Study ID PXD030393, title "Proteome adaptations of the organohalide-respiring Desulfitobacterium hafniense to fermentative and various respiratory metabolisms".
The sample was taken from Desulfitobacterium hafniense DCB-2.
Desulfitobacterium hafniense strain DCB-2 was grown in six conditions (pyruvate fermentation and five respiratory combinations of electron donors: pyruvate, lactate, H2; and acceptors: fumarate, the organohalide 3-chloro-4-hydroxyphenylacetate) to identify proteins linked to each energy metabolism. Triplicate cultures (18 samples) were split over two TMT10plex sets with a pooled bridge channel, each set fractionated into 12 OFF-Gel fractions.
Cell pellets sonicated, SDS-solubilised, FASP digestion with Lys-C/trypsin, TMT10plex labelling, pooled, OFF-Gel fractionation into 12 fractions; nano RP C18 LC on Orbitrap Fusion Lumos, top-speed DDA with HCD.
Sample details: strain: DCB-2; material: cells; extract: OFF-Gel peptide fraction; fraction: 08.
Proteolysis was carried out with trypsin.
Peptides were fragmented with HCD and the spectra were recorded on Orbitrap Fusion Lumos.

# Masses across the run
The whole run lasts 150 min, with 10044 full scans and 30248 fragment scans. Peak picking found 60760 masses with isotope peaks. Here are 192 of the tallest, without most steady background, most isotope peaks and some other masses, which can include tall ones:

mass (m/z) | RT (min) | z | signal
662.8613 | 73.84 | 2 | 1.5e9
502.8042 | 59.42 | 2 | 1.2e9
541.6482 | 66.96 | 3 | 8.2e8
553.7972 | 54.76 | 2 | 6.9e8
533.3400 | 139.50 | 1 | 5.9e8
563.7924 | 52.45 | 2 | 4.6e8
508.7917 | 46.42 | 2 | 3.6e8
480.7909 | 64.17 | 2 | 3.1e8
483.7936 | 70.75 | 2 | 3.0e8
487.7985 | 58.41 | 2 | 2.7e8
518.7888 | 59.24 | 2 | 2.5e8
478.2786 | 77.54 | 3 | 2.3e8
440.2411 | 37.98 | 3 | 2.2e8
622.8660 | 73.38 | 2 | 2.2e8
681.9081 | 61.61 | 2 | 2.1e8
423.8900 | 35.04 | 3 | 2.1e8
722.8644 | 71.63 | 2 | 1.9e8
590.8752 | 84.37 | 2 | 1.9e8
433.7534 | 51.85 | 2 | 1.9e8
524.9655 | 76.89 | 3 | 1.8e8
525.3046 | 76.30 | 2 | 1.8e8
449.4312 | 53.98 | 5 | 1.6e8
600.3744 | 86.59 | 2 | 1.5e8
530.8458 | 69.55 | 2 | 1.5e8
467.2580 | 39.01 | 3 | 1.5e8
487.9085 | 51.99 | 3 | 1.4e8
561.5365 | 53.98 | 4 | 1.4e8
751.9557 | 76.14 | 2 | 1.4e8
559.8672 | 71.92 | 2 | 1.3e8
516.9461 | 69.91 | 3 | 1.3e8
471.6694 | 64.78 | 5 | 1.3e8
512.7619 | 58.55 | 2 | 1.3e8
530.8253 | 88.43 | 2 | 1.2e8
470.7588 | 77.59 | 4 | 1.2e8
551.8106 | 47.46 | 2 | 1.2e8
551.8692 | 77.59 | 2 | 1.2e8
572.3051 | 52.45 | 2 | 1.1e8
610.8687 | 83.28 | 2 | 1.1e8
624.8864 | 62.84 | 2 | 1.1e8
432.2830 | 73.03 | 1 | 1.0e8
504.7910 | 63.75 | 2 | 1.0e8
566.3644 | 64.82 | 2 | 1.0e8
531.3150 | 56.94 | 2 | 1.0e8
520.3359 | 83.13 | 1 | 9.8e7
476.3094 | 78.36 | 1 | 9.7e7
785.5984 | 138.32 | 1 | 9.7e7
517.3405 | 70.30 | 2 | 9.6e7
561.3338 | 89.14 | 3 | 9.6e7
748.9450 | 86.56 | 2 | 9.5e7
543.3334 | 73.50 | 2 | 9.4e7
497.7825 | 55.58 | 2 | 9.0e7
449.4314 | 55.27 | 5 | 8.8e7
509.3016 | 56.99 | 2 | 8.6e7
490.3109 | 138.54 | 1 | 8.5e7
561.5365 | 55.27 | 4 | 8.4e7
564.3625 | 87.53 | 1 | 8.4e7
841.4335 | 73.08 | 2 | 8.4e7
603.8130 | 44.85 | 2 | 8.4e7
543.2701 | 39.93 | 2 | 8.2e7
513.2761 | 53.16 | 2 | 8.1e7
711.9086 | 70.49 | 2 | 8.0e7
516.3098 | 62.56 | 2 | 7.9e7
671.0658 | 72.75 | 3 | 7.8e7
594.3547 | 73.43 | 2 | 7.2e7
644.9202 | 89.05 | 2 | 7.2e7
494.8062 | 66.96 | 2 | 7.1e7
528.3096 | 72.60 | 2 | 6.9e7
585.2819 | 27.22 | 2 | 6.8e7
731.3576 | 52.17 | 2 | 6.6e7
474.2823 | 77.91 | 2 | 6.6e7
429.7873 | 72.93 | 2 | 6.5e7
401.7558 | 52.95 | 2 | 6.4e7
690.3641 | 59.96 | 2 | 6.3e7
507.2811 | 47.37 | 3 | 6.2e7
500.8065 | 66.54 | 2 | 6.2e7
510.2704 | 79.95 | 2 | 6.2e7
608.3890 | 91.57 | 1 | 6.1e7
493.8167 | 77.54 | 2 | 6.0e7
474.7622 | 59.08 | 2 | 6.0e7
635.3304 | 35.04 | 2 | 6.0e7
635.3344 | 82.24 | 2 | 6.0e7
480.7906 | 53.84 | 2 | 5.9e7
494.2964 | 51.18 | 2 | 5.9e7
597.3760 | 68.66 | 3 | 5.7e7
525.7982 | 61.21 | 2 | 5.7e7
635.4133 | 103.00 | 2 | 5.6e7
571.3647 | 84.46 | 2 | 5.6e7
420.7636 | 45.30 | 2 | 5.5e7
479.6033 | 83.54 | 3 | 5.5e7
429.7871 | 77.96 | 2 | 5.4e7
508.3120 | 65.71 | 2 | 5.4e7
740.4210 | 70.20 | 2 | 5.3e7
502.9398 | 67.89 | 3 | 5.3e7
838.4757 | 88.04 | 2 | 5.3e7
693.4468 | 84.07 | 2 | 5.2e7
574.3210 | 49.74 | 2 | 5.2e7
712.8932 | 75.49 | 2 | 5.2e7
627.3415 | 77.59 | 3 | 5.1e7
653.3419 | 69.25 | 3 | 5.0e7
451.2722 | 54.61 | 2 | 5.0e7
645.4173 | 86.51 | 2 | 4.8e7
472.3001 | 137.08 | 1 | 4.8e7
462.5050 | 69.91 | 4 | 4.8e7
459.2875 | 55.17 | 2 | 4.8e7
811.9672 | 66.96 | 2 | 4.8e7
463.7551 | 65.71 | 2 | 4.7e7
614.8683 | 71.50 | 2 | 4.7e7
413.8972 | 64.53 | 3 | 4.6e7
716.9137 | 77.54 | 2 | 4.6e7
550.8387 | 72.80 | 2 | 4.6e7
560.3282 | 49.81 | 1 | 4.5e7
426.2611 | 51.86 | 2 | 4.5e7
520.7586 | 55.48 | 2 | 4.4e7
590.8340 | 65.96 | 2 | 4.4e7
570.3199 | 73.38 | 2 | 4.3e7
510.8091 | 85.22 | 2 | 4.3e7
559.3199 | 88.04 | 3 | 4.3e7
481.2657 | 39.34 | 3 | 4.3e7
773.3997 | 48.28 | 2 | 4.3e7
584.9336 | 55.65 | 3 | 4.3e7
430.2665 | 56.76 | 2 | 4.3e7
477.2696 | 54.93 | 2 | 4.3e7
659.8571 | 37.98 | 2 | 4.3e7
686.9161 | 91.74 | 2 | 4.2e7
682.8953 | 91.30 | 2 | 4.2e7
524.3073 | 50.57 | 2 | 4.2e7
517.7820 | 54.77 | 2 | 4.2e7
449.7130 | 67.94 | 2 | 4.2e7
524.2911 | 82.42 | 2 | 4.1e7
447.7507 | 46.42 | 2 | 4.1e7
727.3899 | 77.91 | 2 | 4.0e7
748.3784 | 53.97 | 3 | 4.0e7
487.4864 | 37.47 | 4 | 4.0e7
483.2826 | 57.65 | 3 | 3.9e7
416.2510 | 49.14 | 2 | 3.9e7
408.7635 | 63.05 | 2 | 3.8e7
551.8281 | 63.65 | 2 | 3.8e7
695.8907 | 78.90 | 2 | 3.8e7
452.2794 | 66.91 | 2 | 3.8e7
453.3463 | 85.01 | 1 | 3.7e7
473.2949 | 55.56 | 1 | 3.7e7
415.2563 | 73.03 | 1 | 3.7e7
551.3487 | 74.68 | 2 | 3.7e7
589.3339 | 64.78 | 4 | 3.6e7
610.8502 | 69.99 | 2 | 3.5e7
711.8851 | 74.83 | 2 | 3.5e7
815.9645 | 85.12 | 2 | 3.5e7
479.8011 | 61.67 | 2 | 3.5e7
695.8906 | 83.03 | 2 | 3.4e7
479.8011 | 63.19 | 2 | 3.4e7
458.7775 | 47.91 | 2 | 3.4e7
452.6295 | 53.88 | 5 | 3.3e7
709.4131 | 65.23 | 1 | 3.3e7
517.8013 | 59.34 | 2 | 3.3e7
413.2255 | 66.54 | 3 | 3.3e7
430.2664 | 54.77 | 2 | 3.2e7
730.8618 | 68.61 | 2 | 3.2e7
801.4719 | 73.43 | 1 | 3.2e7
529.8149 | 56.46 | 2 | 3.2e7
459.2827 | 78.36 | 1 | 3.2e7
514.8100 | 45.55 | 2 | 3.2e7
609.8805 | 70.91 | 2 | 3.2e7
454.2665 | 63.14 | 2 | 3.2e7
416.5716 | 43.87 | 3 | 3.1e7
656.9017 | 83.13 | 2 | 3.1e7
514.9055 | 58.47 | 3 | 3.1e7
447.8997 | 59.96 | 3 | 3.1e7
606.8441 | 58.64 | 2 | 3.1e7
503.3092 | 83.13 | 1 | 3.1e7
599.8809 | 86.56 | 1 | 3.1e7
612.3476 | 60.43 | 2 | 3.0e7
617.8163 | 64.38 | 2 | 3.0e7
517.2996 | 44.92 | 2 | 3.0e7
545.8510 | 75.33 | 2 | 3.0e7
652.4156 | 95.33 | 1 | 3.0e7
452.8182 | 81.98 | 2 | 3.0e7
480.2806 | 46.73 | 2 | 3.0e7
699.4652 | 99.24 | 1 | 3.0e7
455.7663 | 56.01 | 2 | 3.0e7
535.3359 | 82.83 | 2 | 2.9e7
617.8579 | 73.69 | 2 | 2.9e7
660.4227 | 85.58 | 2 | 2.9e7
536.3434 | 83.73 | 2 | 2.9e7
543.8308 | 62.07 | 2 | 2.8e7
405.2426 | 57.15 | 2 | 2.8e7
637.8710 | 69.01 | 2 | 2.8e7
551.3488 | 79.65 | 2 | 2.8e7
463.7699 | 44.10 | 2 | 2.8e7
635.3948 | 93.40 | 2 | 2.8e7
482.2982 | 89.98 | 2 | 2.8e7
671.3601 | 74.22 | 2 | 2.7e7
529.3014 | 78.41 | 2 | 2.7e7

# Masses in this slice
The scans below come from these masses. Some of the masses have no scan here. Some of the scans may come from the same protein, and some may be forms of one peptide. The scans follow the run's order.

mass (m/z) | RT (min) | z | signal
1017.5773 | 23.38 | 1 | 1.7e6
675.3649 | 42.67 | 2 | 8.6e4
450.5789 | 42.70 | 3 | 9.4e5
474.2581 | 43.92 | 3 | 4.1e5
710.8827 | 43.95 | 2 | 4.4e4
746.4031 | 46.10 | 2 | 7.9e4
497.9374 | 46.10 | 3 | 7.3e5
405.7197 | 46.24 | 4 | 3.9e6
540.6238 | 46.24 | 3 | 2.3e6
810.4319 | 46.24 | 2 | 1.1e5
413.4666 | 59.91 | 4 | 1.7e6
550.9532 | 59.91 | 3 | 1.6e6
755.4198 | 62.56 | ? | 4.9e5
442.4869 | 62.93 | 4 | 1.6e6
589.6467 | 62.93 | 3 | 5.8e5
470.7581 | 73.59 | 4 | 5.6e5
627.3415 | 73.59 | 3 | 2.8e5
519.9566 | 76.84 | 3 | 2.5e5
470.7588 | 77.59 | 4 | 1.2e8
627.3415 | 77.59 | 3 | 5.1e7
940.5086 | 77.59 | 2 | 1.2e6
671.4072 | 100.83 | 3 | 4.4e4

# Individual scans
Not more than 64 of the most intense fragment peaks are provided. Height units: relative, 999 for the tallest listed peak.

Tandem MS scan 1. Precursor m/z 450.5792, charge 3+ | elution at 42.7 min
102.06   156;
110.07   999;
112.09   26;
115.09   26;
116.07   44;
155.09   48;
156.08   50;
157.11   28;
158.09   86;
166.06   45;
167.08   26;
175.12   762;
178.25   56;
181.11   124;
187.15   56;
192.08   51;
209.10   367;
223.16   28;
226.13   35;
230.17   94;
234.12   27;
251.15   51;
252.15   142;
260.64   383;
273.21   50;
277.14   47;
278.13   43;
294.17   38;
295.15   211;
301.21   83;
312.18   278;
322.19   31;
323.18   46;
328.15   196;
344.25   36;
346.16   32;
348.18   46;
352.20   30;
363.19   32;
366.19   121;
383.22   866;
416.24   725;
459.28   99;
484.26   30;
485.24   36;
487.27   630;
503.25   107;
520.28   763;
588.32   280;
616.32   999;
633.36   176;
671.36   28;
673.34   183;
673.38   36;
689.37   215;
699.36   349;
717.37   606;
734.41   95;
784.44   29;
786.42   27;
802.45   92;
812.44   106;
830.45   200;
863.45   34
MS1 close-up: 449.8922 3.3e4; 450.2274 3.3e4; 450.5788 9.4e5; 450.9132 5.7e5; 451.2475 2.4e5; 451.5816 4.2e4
Peak identities:
ion	m/z
Imm-E	102.06
Imm-H	110.07
Imm-R-NH3	112.09
y1-H2O	157.11
y1-NH3	158.09
y1	175.12
int. HA-CO	181.11
int. HA	209.10
int. LH-CO	223.16
tag ion	230.17
int. LH	251.15
y4++	260.64
a1	273.21
y2-H2O	294.17
y2-NH3	295.15
b1	301.21
y2	312.18
int. LHA	322.19
int. HAH	346.16
int. TLH	352.20
y3-NH3	366.19
y3	383.22
b2	416.24
a3	459.28
b7++	484.26
b3	487.27
y4-NH3	503.25
y4	520.28
a4	588.32
b4	616.32
y5	633.36
a5	689.37
b5-H2O	699.36
b5	717.37
y6	734.41
a6	802.45
b6-H2O	812.44
b6	830.45
y7	863.45
Assignment: (tmt)-ADAETLHAHR
How sure: 0.99
Protein: Rubrerythrin (Dhaf_2295, B8FT92)

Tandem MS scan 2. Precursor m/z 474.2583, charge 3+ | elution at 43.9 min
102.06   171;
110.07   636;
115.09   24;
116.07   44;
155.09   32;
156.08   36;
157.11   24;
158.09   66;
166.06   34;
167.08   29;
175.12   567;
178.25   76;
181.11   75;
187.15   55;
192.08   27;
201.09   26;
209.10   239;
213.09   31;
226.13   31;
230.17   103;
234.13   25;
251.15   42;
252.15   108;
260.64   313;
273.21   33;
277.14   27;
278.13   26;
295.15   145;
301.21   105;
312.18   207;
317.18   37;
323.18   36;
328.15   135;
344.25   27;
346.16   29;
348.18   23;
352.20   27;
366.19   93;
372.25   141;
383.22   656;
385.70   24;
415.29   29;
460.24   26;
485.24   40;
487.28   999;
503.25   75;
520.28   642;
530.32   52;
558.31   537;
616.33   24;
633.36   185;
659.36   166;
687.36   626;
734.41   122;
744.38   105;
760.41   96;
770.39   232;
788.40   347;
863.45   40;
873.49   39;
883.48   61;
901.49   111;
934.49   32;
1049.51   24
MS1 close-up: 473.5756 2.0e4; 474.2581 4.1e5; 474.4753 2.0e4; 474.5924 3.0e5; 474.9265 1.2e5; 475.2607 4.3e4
Against scan 1, this peptide measures about 71.04 Da heavier. Shared peaks include that scan's y1, y2, y3, y4, y4++, y5, y6 and y7. Shifted by that mass: that scan's b2 to 487.28 (b3 here), b3 to 558.31 (b4 here), b4 to 687.36 (b5 here), b5 to 788.40 (b6 here), b6 to 901.49 (b7 here).
Peak identities:
ion	m/z
Imm-E	102.06
Imm-H	110.07
y1-H2O	157.11
y1-NH3	158.09
y1	175.12
int. HA-CO	181.11
int. AE	201.09
int. HA	209.10
tag ion	230.17
int. LH	251.15
y4++	260.64
a1	273.21
y2-NH3	295.15
b1	301.21
y2	312.18
y5++	317.18
a2	344.25
int. HAH	346.16
int. TLH	352.20
y3-NH3	366.19
b2	372.25
y3	383.22
b3	487.28
y4-NH3	503.25
y4	520.28
a4	530.32
b4	558.31
y5-NH3	616.33
y5	633.36
a5	659.36
b5	687.36
y6	734.41
a6	760.41
b6-H2O	770.39
b6	788.40
y7	863.45
a7	873.49
b7-H2O	883.48
b7	901.49
y8	934.49
y9	1049.51
Assignment: (tmt)-AADAETLHAHR
How sure: 0.99
Protein: Rubrerythrin (Dhaf_2295, B8FT92)

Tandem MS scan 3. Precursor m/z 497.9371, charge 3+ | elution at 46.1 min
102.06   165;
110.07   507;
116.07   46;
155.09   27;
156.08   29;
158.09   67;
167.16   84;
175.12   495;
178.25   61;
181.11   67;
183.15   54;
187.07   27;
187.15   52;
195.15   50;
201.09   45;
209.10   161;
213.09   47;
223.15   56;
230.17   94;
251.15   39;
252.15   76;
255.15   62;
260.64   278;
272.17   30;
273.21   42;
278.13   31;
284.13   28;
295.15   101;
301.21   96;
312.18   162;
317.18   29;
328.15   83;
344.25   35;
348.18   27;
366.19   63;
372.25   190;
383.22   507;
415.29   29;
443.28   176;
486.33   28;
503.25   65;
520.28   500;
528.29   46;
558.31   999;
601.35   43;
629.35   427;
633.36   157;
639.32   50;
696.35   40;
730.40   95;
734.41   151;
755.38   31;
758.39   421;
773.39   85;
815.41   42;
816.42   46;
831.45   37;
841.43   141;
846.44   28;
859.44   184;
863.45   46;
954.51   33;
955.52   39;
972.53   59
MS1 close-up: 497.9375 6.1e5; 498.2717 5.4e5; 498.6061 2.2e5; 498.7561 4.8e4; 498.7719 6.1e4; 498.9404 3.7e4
Relative to scan 2, the neutral mass is about 71.04 Da heavier. Shared peaks include that scan's y2, y3, y4, y4++, y5, y5++, y6 and y7. Shifted by that mass: that scan's b3 to 558.31 (b4 here), b4 to 629.35 (b5 here), b5 to 758.39 (b6 here), b6 to 859.44 (b7 here), b7 to 972.53 (b8 here).
Peak identities:
ion	m/z
Imm-E	102.06
Imm-H	110.07
y1-NH3	158.09
y1	175.12
int. HA-CO	181.11
int. AD	187.07
int. AE	201.09
int. HA	209.10
tag ion	230.17
int. LH	251.15
y4++	260.64
a1	273.21
y2-NH3	295.15
b1	301.21
y2	312.18
y5++	317.18
a2	344.25
y3-NH3	366.19
b2	372.25
y3	383.22
a3	415.29
b3	443.28
y4-NH3	503.25
y4	520.28
b4	558.31
a5	601.35
b5	629.35
y5	633.36
a6	730.40
y6	734.41
b6	758.39
a7	831.45
b7-H2O	841.43
b7	859.44
y7	863.45
b8-H2O	954.51
b8-H2O isotope	955.52
b8	972.53
Assignment: (tmt)-AAADAETLHAHR
How sure: 0.99
Protein: Rubrerythrin (Dhaf_2295, B8FT92)

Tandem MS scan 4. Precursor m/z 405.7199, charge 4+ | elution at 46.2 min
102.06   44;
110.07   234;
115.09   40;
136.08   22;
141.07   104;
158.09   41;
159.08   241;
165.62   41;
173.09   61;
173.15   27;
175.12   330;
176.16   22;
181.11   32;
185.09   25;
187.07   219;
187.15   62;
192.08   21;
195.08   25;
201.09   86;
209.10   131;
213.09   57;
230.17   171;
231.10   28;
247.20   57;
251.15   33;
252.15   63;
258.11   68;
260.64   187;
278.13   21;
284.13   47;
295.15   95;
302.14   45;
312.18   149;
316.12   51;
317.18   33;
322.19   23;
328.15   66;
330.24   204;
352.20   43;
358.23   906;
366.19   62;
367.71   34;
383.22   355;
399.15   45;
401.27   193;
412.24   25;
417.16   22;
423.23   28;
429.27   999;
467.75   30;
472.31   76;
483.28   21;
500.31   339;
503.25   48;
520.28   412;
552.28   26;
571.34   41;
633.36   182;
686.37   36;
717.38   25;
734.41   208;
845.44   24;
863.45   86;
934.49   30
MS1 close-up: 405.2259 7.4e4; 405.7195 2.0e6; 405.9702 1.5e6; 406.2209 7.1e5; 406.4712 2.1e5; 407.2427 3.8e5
Compared with scan 3, the neutral mass is about 128.06 Da heavier. The peaks in common include scan 3's y2, y3, y4, y4++, y5, y5++, y6 and y7. Moved by the same mass: scan 3's b1 to 429.27 (b2 here), b2 to 500.31 (b3 here), b3 to 571.34 (b4 here), b4 to 686.37 (b5 here).
Peak identities:
ion	m/z
Imm-E	102.06
Imm-H	110.07
y1-NH3	158.09
int. AD-CO	159.08
int. AE-CO	173.09
y1	175.12
int. HA-CO	181.11
int. AD	187.07
int. AE	201.09
int. HA	209.10
int. ET-H2O	213.09
tag ion	230.17
int. ET	231.10
int. LH	251.15
int. AAD	258.11
y4++	260.64
int. AET-H2O	284.13
y2-NH3	295.15
int. AET	302.14
y2	312.18
int. DAE	316.12
y5++	317.18
int. LHA	322.19
a1	330.24
int. TLH	352.20
b1	358.23
y3-NH3	366.19
y6++	367.71
y3	383.22
a2	401.27
b2-NH3	412.24
int. DAET	417.16
y7-H2O++	423.23
b2	429.27
y8++	467.75
a3	472.31
b3-NH3	483.28
b3	500.31
y4-NH3	503.25
y4	520.28
b4	571.34
y5	633.36
b5	686.37
y6-NH3	717.38
y6	734.41
y7-H2O	845.44
y7	863.45
y8	934.49
Assignment: (tmt)-QAAADAETLHAHR
How sure: 0.99
Protein: Rubrerythrin (Dhaf_2295, B8FT92)

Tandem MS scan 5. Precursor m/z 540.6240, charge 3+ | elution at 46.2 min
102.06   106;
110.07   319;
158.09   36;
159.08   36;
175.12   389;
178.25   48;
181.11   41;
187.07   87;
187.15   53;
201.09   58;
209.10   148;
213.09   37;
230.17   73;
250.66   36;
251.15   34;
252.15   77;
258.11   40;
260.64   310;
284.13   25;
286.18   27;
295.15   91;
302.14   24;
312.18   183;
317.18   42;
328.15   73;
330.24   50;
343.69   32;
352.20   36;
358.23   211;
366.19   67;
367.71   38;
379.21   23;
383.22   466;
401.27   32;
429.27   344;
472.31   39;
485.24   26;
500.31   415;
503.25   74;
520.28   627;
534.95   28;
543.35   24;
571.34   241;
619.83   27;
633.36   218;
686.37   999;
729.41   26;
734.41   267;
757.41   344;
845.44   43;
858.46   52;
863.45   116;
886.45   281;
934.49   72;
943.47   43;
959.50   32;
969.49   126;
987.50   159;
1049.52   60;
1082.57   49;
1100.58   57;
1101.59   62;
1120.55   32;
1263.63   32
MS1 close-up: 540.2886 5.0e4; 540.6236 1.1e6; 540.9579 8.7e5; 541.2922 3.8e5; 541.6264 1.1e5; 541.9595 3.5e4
The same neutral mass as scan 4, in a different charge state and at about the same time. The peaks in common include that scan's y4, y4++, y5, y5++, y6, y6++, y7 and y8.
Peak identities:
ion	m/z
Imm-E	102.06
Imm-H	110.07
y1-NH3	158.09
int. AD-CO	159.08
y1	175.12
int. HA-CO	181.11
int. AD	187.07
int. AE	201.09
int. HA	209.10
tag ion	230.17
int. LH	251.15
int. AAD	258.11
y4++	260.64
int. AET-H2O	284.13
y2-NH3	295.15
int. AET	302.14
y2	312.18
y5++	317.18
a1	330.24
int. TLH	352.20
b1	358.23
y3-NH3	366.19
y6++	367.71
y3	383.22
a2	401.27
b2	429.27
a3	472.31
b3	500.31
y4-NH3	503.25
y4	520.28
a4	543.35
b4	571.34
y5	633.36
b5	686.37
a6	729.41
y6	734.41
b6	757.41
y7-H2O	845.44
a7	858.46
y7	863.45
b7	886.45
y8	934.49
a8	959.50
b8-H2O	969.49
b8	987.50
y9	1049.52
b9-H2O	1082.57
b9	1100.58
b9 isotope	1101.59
y10	1120.55
Assignment: (tmt)-QAAADAETLHAHR
How sure: 0.99
Protein: Rubrerythrin (Dhaf_2295, B8FT92)

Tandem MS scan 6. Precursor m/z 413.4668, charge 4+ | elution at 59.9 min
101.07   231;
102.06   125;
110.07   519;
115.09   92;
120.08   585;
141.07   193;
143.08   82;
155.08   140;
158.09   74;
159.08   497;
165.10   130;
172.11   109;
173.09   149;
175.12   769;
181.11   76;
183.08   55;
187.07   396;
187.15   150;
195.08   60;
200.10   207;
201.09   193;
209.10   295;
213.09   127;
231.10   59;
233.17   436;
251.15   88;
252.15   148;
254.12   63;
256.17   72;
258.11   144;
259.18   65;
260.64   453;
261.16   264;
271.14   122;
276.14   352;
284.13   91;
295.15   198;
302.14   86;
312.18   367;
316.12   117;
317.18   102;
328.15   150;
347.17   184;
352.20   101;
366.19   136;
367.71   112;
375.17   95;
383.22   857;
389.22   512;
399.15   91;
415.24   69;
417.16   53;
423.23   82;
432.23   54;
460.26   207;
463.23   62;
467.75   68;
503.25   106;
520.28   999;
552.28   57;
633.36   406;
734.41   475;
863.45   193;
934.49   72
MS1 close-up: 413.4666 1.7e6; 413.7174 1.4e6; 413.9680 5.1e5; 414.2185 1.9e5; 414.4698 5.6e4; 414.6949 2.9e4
Compared with scan 4, the neutral mass is about 30.99 Da heavier. Shared peaks include scan 4's y4++, y5, y5++, y6, y6++, y7, y8 and y8++. Shifted by that mass: scan 4's b1 to 389.22 (b3 here), b2 to 460.26 (b4 here).
Peak identities:
ion	m/z
Imm-Q	101.07
Imm-E	102.06
Imm-H	110.07
int. AA-CO	115.09
Imm-F	120.08
int. AA	143.08
y1-NH3	158.09
int. AD-CO	159.08
int. QA-CO	172.11
int. AE-CO	173.09
y1	175.12
int. HA-CO	181.11
int. AE-H2O	183.08
int. AD	187.07
int. QA	200.10
int. AE	201.09
int. HA	209.10
int. ET-H2O	213.09
int. ET	231.10
a2	233.17
int. LH	251.15
int. AAD	258.11
y4++	260.64
b2	261.16
int. QAA	271.14
int. FQ	276.14
int. AET-H2O	284.13
y2-NH3	295.15
int. AET	302.14
y2	312.18
int. DAE	316.12
y5++	317.18
int. FQA	347.17
int. TLH	352.20
y3-NH3	366.19
y6++	367.71
y3	383.22
b3	389.22
int. DAET	417.16
y7-H2O++	423.23
y7++	432.23
b4	460.26
y8++	467.75
y4-NH3	503.25
y4	520.28
y5	633.36
y6	734.41
y7	863.45
y8	934.49
Assignment: LFQAAADAETLHAHR
How sure: 0.99
Protein: Rubrerythrin (Dhaf_2295, B8FT92)

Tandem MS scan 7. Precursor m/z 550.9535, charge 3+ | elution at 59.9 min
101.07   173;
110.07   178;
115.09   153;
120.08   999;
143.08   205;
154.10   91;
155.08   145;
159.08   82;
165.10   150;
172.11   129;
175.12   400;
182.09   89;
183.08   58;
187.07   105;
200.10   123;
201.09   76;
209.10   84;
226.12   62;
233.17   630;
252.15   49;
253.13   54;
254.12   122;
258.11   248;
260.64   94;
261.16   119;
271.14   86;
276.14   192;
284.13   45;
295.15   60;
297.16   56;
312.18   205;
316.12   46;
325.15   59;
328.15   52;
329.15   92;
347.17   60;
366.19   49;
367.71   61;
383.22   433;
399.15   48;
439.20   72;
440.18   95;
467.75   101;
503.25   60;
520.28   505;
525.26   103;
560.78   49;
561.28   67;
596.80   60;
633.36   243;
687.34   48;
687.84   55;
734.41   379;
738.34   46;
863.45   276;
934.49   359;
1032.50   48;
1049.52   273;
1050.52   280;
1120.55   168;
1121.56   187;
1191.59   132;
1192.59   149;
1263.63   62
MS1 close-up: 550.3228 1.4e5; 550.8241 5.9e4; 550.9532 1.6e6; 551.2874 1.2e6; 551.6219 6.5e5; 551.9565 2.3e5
Same neutral mass as scan 6, at another charge and at about the same time. Recurring here: scan 6's y4, y4++, y5, y6, y6++, y7, y8 and y8++.
Peak identities:
ion	m/z
Imm-Q	101.07
Imm-H	110.07
int. AA-CO	115.09
Imm-F	120.08
int. AA	143.08
int. AD-CO	159.08
int. QA-CO	172.11
y1	175.12
int. AE-H2O	183.08
int. AD	187.07
int. QA	200.10
int. AE	201.09
int. HA	209.10
a2	233.17
int. AAD	258.11
y4++	260.64
b2	261.16
int. QAA	271.14
int. FQ	276.14
y2-NH3	295.15
y2	312.18
int. DAE	316.12
int. AAAD	329.15
int. FQA	347.17
y3-NH3	366.19
y6++	367.71
y3	383.22
y8++	467.75
y4-NH3	503.25
y4	520.28
y9++	525.26
y10++	560.78
y10++ isotope	561.28
y5	633.36
y13-NH3++	687.34
y13-NH3++ isotope	687.84
y6	734.41
y7	863.45
y8	934.49
y9-NH3	1032.50
y9	1049.52
y9 isotope	1050.52
y10	1120.55
y10 isotope	1121.56
y11	1191.59
y11 isotope	1192.59
Assignment: LFQAAADAETLHAHR
How sure: 0.99
Protein: Rubrerythrin (Dhaf_2295, B8FT92)

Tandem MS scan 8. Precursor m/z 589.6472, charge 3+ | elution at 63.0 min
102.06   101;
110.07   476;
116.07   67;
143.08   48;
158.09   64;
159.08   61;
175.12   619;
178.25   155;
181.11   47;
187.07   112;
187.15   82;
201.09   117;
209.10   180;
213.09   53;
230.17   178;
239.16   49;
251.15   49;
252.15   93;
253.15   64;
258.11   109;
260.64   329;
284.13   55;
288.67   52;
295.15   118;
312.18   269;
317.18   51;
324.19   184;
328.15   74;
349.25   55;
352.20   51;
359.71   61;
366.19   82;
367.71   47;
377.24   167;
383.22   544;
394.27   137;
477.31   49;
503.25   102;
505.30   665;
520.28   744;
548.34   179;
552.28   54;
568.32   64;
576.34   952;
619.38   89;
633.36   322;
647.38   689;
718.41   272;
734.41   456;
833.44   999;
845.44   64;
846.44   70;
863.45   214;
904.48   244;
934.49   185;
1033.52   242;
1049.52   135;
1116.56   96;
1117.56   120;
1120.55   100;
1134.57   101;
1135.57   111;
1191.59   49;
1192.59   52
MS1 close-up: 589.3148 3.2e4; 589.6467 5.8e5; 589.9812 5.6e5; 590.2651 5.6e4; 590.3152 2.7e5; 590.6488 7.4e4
Compared with scan 7, this peptide measures about 116.08 Da heavier. The peaks in common include that scan's y5, y6, y6++, y7, y8, y9, y10 and y11. Moved by the same mass: scan 7's b2 to 377.24 (b1 here).
Peak identities:
ion	m/z
Imm-E	102.06
Imm-H	110.07
int. AA	143.08
y1-NH3	158.09
int. AD-CO	159.08
y1	175.12
int. HA-CO	181.11
int. AD	187.07
int. AE	201.09
int. HA	209.10
tag ion	230.17
int. LH	251.15
int. AAD	258.11
y4++	260.64
y2-NH3	295.15
y2	312.18
y5++	317.18
a1	349.25
int. TLH	352.20
y3-NH3	366.19
y6++	367.71
b1	377.24
y3	383.22
a2	477.31
y4-NH3	503.25
b2	505.30
y4	520.28
a3	548.34
b3	576.34
a4	619.38
y5	633.36
b4	647.38
b5	718.41
y6	734.41
b6	833.44
y7-H2O	845.44
y7	863.45
b7	904.48
y8	934.49
b8	1033.52
y9	1049.52
b9-H2O	1116.56
b9-H2O isotope	1117.56
y10	1120.55
b9	1134.57
b9 isotope	1135.57
y11	1191.59
y11 isotope	1192.59
Assignment: (tmt)-FQAAADAETLHAHR
How sure: 0.99
Protein: Rubrerythrin (Dhaf_2295, B8FT92)

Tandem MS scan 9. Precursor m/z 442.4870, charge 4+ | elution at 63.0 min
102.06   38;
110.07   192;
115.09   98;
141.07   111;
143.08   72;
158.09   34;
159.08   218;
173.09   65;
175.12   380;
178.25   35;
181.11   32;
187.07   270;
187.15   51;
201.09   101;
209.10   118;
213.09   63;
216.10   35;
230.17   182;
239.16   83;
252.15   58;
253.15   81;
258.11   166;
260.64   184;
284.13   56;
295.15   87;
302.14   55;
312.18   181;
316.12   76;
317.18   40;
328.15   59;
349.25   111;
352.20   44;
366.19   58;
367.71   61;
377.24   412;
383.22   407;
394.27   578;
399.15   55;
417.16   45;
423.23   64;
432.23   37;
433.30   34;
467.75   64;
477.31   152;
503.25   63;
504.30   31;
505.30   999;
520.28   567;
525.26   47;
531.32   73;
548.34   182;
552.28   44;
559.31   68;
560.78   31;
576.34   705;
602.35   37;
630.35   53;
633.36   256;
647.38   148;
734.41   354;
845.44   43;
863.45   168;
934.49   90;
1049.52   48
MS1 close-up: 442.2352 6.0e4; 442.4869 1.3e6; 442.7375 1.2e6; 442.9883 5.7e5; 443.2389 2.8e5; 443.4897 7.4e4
Same neutral mass as scan 8, at another charge and at about the same time. The peaks in common include that scan's y4++, y5, y5++, y6, y6++, y7, y8 and y9.
Peak identities:
ion	m/z
Imm-E	102.06
Imm-H	110.07
int. AA-CO	115.09
int. AA	143.08
y1-NH3	158.09
int. AD-CO	159.08
int. AE-CO	173.09
y1	175.12
int. HA-CO	181.11
int. AD	187.07
int. AE	201.09
int. HA	209.10
tag ion	230.17
int. AAD	258.11
y4++	260.64
int. AET-H2O	284.13
y2-NH3	295.15
int. AET	302.14
y2	312.18
int. DAE	316.12
y5++	317.18
a1	349.25
int. TLH	352.20
y3-NH3	366.19
y6++	367.71
b1	377.24
y3	383.22
int. DAET	417.16
y7-H2O++	423.23
y7++	432.23
y8++	467.75
a2	477.31
y4-NH3	503.25
b2	505.30
y4	520.28
y9++	525.26
a3	548.34
b3-NH3	559.31
y10++	560.78
b3	576.34
b4-NH3	630.35
y5	633.36
b4	647.38
y6	734.41
y7-H2O	845.44
y7	863.45
y8	934.49
y9	1049.52
Assignment: (tmt)-FQAAADAETLHAHR
How sure: 0.99
Protein: Rubrerythrin (Dhaf_2295, B8FT92)

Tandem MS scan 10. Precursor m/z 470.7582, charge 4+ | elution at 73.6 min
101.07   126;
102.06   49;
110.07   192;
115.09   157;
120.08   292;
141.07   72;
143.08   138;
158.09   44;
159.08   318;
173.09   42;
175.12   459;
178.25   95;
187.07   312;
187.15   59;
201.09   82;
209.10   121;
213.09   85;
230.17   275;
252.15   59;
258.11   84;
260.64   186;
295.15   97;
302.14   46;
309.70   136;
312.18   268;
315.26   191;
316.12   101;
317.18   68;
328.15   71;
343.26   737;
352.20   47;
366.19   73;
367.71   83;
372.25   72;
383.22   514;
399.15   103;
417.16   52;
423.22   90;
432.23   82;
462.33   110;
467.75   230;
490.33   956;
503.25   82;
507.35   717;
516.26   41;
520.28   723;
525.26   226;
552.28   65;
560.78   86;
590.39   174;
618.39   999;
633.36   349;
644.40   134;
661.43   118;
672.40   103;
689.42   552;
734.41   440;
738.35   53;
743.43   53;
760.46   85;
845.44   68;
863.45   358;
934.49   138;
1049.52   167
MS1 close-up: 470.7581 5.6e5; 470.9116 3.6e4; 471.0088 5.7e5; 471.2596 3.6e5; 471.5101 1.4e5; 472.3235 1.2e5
Against scan 7, this peptide measures about 229.17 Da heavier. Recurring here: scan 7's y6, y6++, y7, y8, y8++, y9, y9++ and y10++. Moved by the same mass: that scan's b2 to 490.33.
Peak identities:
ion	m/z
Imm-Q	101.07
Imm-E	102.06
Imm-H	110.07
int. AA-CO	115.09
Imm-F	120.08
int. AA	143.08
y1-NH3	158.09
int. AD-CO	159.08
int. AE-CO	173.09
y1	175.12
int. AD	187.07
int. AE	201.09
int. HA	209.10
tag ion	230.17
int. AAD	258.11
y4++	260.64
y2-NH3	295.15
int. AET	302.14
y2	312.18
a1	315.26
int. DAE	316.12
y5++	317.18
b1	343.26
int. TLH	352.20
y3-NH3	366.19
y6++	367.71
y3	383.22
int. DAET	417.16
y7-H2O++	423.22
y7++	432.23
a2	462.33
y8++	467.75
b2	490.33
y4-NH3	503.25
y9-H2O++	516.26
y4	520.28
y9++	525.26
y10++	560.78
a3	590.39
b3	618.39
y5	633.36
a4	661.43
b4-NH3	672.40
b4	689.42
y6	734.41
b5-NH3	743.43
b5	760.46
y7-H2O	845.44
y7	863.45
y8	934.49
y9	1049.52
Assignment: (tmt)-LFQAAADAETLHAHR
How sure: 0.99
Protein: Rubrerythrin (Dhaf_2295, B8FT92)

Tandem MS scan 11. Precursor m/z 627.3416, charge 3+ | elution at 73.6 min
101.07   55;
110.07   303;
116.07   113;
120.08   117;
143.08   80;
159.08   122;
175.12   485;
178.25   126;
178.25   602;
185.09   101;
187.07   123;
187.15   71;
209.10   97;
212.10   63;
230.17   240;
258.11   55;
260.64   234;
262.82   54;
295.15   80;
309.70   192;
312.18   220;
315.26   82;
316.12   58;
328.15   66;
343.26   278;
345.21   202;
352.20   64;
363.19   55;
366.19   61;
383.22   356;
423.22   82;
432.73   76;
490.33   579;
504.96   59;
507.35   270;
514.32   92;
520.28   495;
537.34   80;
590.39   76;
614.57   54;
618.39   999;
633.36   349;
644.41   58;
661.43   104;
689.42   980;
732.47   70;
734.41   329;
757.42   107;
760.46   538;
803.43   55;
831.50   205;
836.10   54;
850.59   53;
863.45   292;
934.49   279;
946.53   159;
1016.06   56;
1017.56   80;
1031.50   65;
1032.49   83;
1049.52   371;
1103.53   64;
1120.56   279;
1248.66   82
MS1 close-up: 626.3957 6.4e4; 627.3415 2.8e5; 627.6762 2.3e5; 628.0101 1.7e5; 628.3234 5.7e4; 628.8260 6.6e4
The same neutral mass as scan 10, in a different charge state and at about the same time. Shared peaks include that scan's y3, y4, y4++, y5, y6, y7, y8 and y9.
Peak identities:
ion	m/z
Imm-Q	101.07
Imm-H	110.07
Imm-F	120.08
int. AA	143.08
int. AD-CO	159.08
y1	175.12
int. AD	187.07
int. HA	209.10
tag ion	230.17
int. AAD	258.11
y4++	260.64
y2-NH3	295.15
y2	312.18
a1	315.26
int. DAE	316.12
b1	343.26
int. TLH	352.20
y3-NH3	366.19
y3	383.22
y7-H2O++	423.22
b2	490.33
y4	520.28
a3	590.39
b3	618.39
y5	633.36
a4	661.43
b4	689.42
a5	732.47
y6	734.41
b5	760.46
b6	831.50
y7	863.45
y8	934.49
b7	946.53
b8	1017.56
y9-H2O	1031.50
y9-NH3	1032.49
y9	1049.52
y10-NH3	1103.53
y10	1120.56
Assignment: (tmt)-LFQAAADAETLHAHR
How sure: 0.99
Protein: Rubrerythrin (Dhaf_2295, B8FT92)

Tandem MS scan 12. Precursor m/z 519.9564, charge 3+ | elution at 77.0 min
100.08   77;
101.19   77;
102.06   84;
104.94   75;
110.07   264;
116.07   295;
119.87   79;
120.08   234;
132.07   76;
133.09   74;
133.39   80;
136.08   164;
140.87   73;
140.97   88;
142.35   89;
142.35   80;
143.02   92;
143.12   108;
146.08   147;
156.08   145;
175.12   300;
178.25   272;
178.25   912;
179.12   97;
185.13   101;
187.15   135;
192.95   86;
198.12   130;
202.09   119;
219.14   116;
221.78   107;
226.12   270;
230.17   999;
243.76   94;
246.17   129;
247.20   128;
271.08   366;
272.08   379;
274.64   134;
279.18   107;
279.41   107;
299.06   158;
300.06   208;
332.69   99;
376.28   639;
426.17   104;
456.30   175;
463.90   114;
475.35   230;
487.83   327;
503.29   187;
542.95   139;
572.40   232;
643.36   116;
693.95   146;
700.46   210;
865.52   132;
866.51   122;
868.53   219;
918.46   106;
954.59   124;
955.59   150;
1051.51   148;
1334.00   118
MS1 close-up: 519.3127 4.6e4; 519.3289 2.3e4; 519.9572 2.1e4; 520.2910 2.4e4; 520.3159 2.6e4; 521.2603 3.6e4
Peak identities: none
Assignment: no reliable match

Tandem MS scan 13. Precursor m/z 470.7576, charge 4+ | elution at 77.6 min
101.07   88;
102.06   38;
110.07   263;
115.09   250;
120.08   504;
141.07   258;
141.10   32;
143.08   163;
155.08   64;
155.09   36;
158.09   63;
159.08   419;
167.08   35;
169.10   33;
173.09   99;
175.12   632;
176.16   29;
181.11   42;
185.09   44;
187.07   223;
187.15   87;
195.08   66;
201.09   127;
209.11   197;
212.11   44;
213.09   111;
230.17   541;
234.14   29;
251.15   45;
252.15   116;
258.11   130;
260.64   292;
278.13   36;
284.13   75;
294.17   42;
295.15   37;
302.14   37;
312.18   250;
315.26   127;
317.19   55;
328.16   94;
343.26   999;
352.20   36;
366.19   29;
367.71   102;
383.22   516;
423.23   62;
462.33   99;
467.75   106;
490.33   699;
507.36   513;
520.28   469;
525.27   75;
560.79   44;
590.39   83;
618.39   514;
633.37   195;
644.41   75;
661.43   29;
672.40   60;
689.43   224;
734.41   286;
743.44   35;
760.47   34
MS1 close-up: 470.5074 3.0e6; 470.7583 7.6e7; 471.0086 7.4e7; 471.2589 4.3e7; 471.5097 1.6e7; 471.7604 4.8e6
Same neutral mass as scan 11, at another charge, but 4 min later. Recurring here: that scan's b5, y1, y2, y3, y4, y4++, y5 and y6.
Peak identities:
ion	m/z
Imm-Q	101.07
Imm-E	102.06
Imm-H	110.07
int. AA-CO	115.09
Imm-F	120.08
int. AA	143.08
y1-NH3	158.09
int. AD-CO	159.08
int. AE-CO	173.09
y1	175.12
int. HA-CO	181.11
int. AD	187.07
int. AE	201.09
int. HA	209.11
tag ion	230.17
int. LH	251.15
int. AAD	258.11
y4++	260.64
int. AET-H2O	284.13
y2-H2O	294.17
y2-NH3	295.15
int. AET	302.14
y2	312.18
a1	315.26
y5++	317.19
b1	343.26
int. TLH	352.20
y3-NH3	366.19
y6++	367.71
y3	383.22
y7-H2O++	423.23
a2	462.33
y8++	467.75
b2	490.33
y4	520.28
y9++	525.27
y10++	560.79
a3	590.39
b3	618.39
y5	633.37
a4	661.43
b4-NH3	672.40
b4	689.43
y6	734.41
b5-NH3	743.44
b5	760.47
Assignment: (tmt)-LFQAAADAETLHAHR
How sure: 0.99
Protein: Rubrerythrin (Dhaf_2295, B8FT92)

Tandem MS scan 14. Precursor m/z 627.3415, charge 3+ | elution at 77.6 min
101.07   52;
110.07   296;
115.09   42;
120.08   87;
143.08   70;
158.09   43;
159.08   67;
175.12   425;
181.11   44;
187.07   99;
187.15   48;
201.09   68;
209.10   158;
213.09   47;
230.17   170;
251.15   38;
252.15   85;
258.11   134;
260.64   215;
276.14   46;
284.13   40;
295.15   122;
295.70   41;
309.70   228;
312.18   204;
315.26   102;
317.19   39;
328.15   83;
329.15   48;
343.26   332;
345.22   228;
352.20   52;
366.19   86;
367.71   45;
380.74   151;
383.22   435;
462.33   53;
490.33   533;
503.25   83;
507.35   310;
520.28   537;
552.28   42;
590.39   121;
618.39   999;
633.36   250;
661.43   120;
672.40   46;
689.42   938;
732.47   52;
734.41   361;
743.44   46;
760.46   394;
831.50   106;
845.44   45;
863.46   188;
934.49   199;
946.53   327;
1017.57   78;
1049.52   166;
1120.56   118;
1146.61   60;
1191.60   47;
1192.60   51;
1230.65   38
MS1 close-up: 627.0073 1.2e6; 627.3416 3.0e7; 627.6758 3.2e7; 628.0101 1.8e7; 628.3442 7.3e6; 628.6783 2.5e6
The same precursor as scan 11, but 4 min later. The peaks in common include scan 11's y4, y4++, y5, y6, y7, y8, y9 and y10.
Peak identities:
ion	m/z
Imm-Q	101.07
Imm-H	110.07
int. AA-CO	115.09
Imm-F	120.08
int. AA	143.08
y1-NH3	158.09
int. AD-CO	159.08
y1	175.12
int. HA-CO	181.11
int. AD	187.07
int. AE	201.09
int. HA	209.10
tag ion	230.17
int. LH	251.15
int. AAD	258.11
y4++	260.64
int. FQ	276.14
y2-NH3	295.15
y2	312.18
a1	315.26
y5++	317.19
int. AAAD	329.15
b1	343.26
int. TLH	352.20
y3-NH3	366.19
y6++	367.71
y3	383.22
a2	462.33
b2	490.33
y4-NH3	503.25
y4	520.28
a3	590.39
b3	618.39
y5	633.36
a4	661.43
b4-NH3	672.40
b4	689.42
a5	732.47
y6	734.41
b5-NH3	743.44
b5	760.46
b6	831.50
y7-H2O	845.44
y7	863.46
y8	934.49
b7	946.53
b8	1017.57
y9	1049.52
y10	1120.56
b9	1146.61
y11	1191.60
y11 isotope	1192.60
Assignment: (tmt)-LFQAAADAETLHAHR
How sure: 0.99
Protein: Rubrerythrin (Dhaf_2295, B8FT92)

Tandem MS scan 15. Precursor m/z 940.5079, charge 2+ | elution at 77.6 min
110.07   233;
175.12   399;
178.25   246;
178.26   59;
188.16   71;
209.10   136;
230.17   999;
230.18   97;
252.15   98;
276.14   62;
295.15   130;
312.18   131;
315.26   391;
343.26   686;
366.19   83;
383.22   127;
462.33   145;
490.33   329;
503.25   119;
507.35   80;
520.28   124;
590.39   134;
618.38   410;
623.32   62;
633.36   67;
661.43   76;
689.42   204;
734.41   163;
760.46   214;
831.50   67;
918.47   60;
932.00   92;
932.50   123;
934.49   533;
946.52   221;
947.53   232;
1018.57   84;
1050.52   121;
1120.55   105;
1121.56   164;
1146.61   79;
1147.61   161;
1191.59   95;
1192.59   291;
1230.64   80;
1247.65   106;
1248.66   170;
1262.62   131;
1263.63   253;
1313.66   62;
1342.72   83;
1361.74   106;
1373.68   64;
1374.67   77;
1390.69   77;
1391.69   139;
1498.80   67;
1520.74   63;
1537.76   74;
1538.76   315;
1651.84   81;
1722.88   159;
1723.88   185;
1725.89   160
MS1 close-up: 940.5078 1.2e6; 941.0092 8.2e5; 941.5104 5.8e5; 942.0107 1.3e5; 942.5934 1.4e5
The same neutral mass as scan 13, at another charge and at about the same time. Recurring here: that scan's b4, b5, y1, y2, y3, y4, y5 and y6.
Peak identities:
ion	m/z
Imm-H	110.07
y1	175.12
int. HA	209.10
tag ion	230.17
int. FQ	276.14
y2-NH3	295.15
y2	312.18
a1	315.26
b1	343.26
y3-NH3	366.19
y3	383.22
a2	462.33
b2	490.33
y4-NH3	503.25
y4	520.28
a3	590.39
b3	618.38
y5	633.36
a4	661.43
b4	689.42
y6	734.41
b5	760.46
b6	831.50
y8	934.49
b7	946.52
b7 isotope	947.53
y10	1120.55
b9	1146.61
y11	1191.59
b10	1247.65
y12	1262.62
b11-H2O	1342.72
y13	1390.69
y14-NH3	1520.74
y14	1537.76
Assignment: (tmt)-LFQAAADAETLHAHR
How sure: 0.99
Protein: Rubrerythrin (Dhaf_2295, B8FT92)

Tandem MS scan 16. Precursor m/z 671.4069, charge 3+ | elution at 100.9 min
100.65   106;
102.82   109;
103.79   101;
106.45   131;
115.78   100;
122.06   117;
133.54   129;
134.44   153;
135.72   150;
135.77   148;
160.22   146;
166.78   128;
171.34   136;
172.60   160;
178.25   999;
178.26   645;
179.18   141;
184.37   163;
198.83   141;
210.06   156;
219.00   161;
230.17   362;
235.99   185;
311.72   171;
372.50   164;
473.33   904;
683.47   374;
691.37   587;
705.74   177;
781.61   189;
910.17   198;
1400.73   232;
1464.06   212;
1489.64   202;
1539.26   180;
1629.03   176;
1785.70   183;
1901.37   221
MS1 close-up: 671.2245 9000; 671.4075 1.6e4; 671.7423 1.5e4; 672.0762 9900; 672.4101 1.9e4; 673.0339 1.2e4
Peak identities: none
Assignment: unknown

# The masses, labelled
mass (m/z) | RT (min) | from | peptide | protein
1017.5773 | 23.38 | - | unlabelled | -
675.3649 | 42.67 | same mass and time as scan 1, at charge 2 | (tmt)-ADAETLHAHR | Rubrerythrin (B8FT92)
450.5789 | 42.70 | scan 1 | (tmt)-ADAETLHAHR | Rubrerythrin (B8FT92)
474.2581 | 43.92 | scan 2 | (tmt)-AADAETLHAHR | Rubrerythrin (B8FT92)
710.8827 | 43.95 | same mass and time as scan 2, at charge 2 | (tmt)-AADAETLHAHR | Rubrerythrin (B8FT92)
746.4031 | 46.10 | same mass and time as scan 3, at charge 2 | (tmt)-AAADAETLHAHR | Rubrerythrin (B8FT92)
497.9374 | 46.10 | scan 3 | (tmt)-AAADAETLHAHR | Rubrerythrin (B8FT92)
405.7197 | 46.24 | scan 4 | (tmt)-QAAADAETLHAHR | Rubrerythrin (B8FT92)
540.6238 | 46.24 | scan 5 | (tmt)-QAAADAETLHAHR | Rubrerythrin (B8FT92)
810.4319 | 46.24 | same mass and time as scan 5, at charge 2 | (tmt)-QAAADAETLHAHR | Rubrerythrin (B8FT92)
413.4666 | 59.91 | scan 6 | LFQAAADAETLHAHR | Rubrerythrin (B8FT92)
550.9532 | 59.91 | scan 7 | LFQAAADAETLHAHR | Rubrerythrin (B8FT92)
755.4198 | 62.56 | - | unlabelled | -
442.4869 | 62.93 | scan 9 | (tmt)-FQAAADAETLHAHR | Rubrerythrin (B8FT92)
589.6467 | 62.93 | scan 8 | (tmt)-FQAAADAETLHAHR | Rubrerythrin (B8FT92)
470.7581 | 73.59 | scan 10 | (tmt)-LFQAAADAETLHAHR | Rubrerythrin (B8FT92)
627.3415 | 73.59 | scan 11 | (tmt)-LFQAAADAETLHAHR | Rubrerythrin (B8FT92)
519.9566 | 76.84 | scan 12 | unlabelled | -
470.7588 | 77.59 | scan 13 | (tmt)-LFQAAADAETLHAHR | Rubrerythrin (B8FT92)
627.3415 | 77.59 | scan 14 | (tmt)-LFQAAADAETLHAHR | Rubrerythrin (B8FT92)
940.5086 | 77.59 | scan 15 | (tmt)-LFQAAADAETLHAHR | Rubrerythrin (B8FT92)
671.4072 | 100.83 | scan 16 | unlabelled | -

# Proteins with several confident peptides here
- Scans 1, 2, 3, 4, 5, 6, 7, 8, 9, 10, 11, 13, 14 and 15: 6 peptides of Rubrerythrin (Dhaf_2295, B8FT92). These scans cover residues 42-56 of its 164 residues.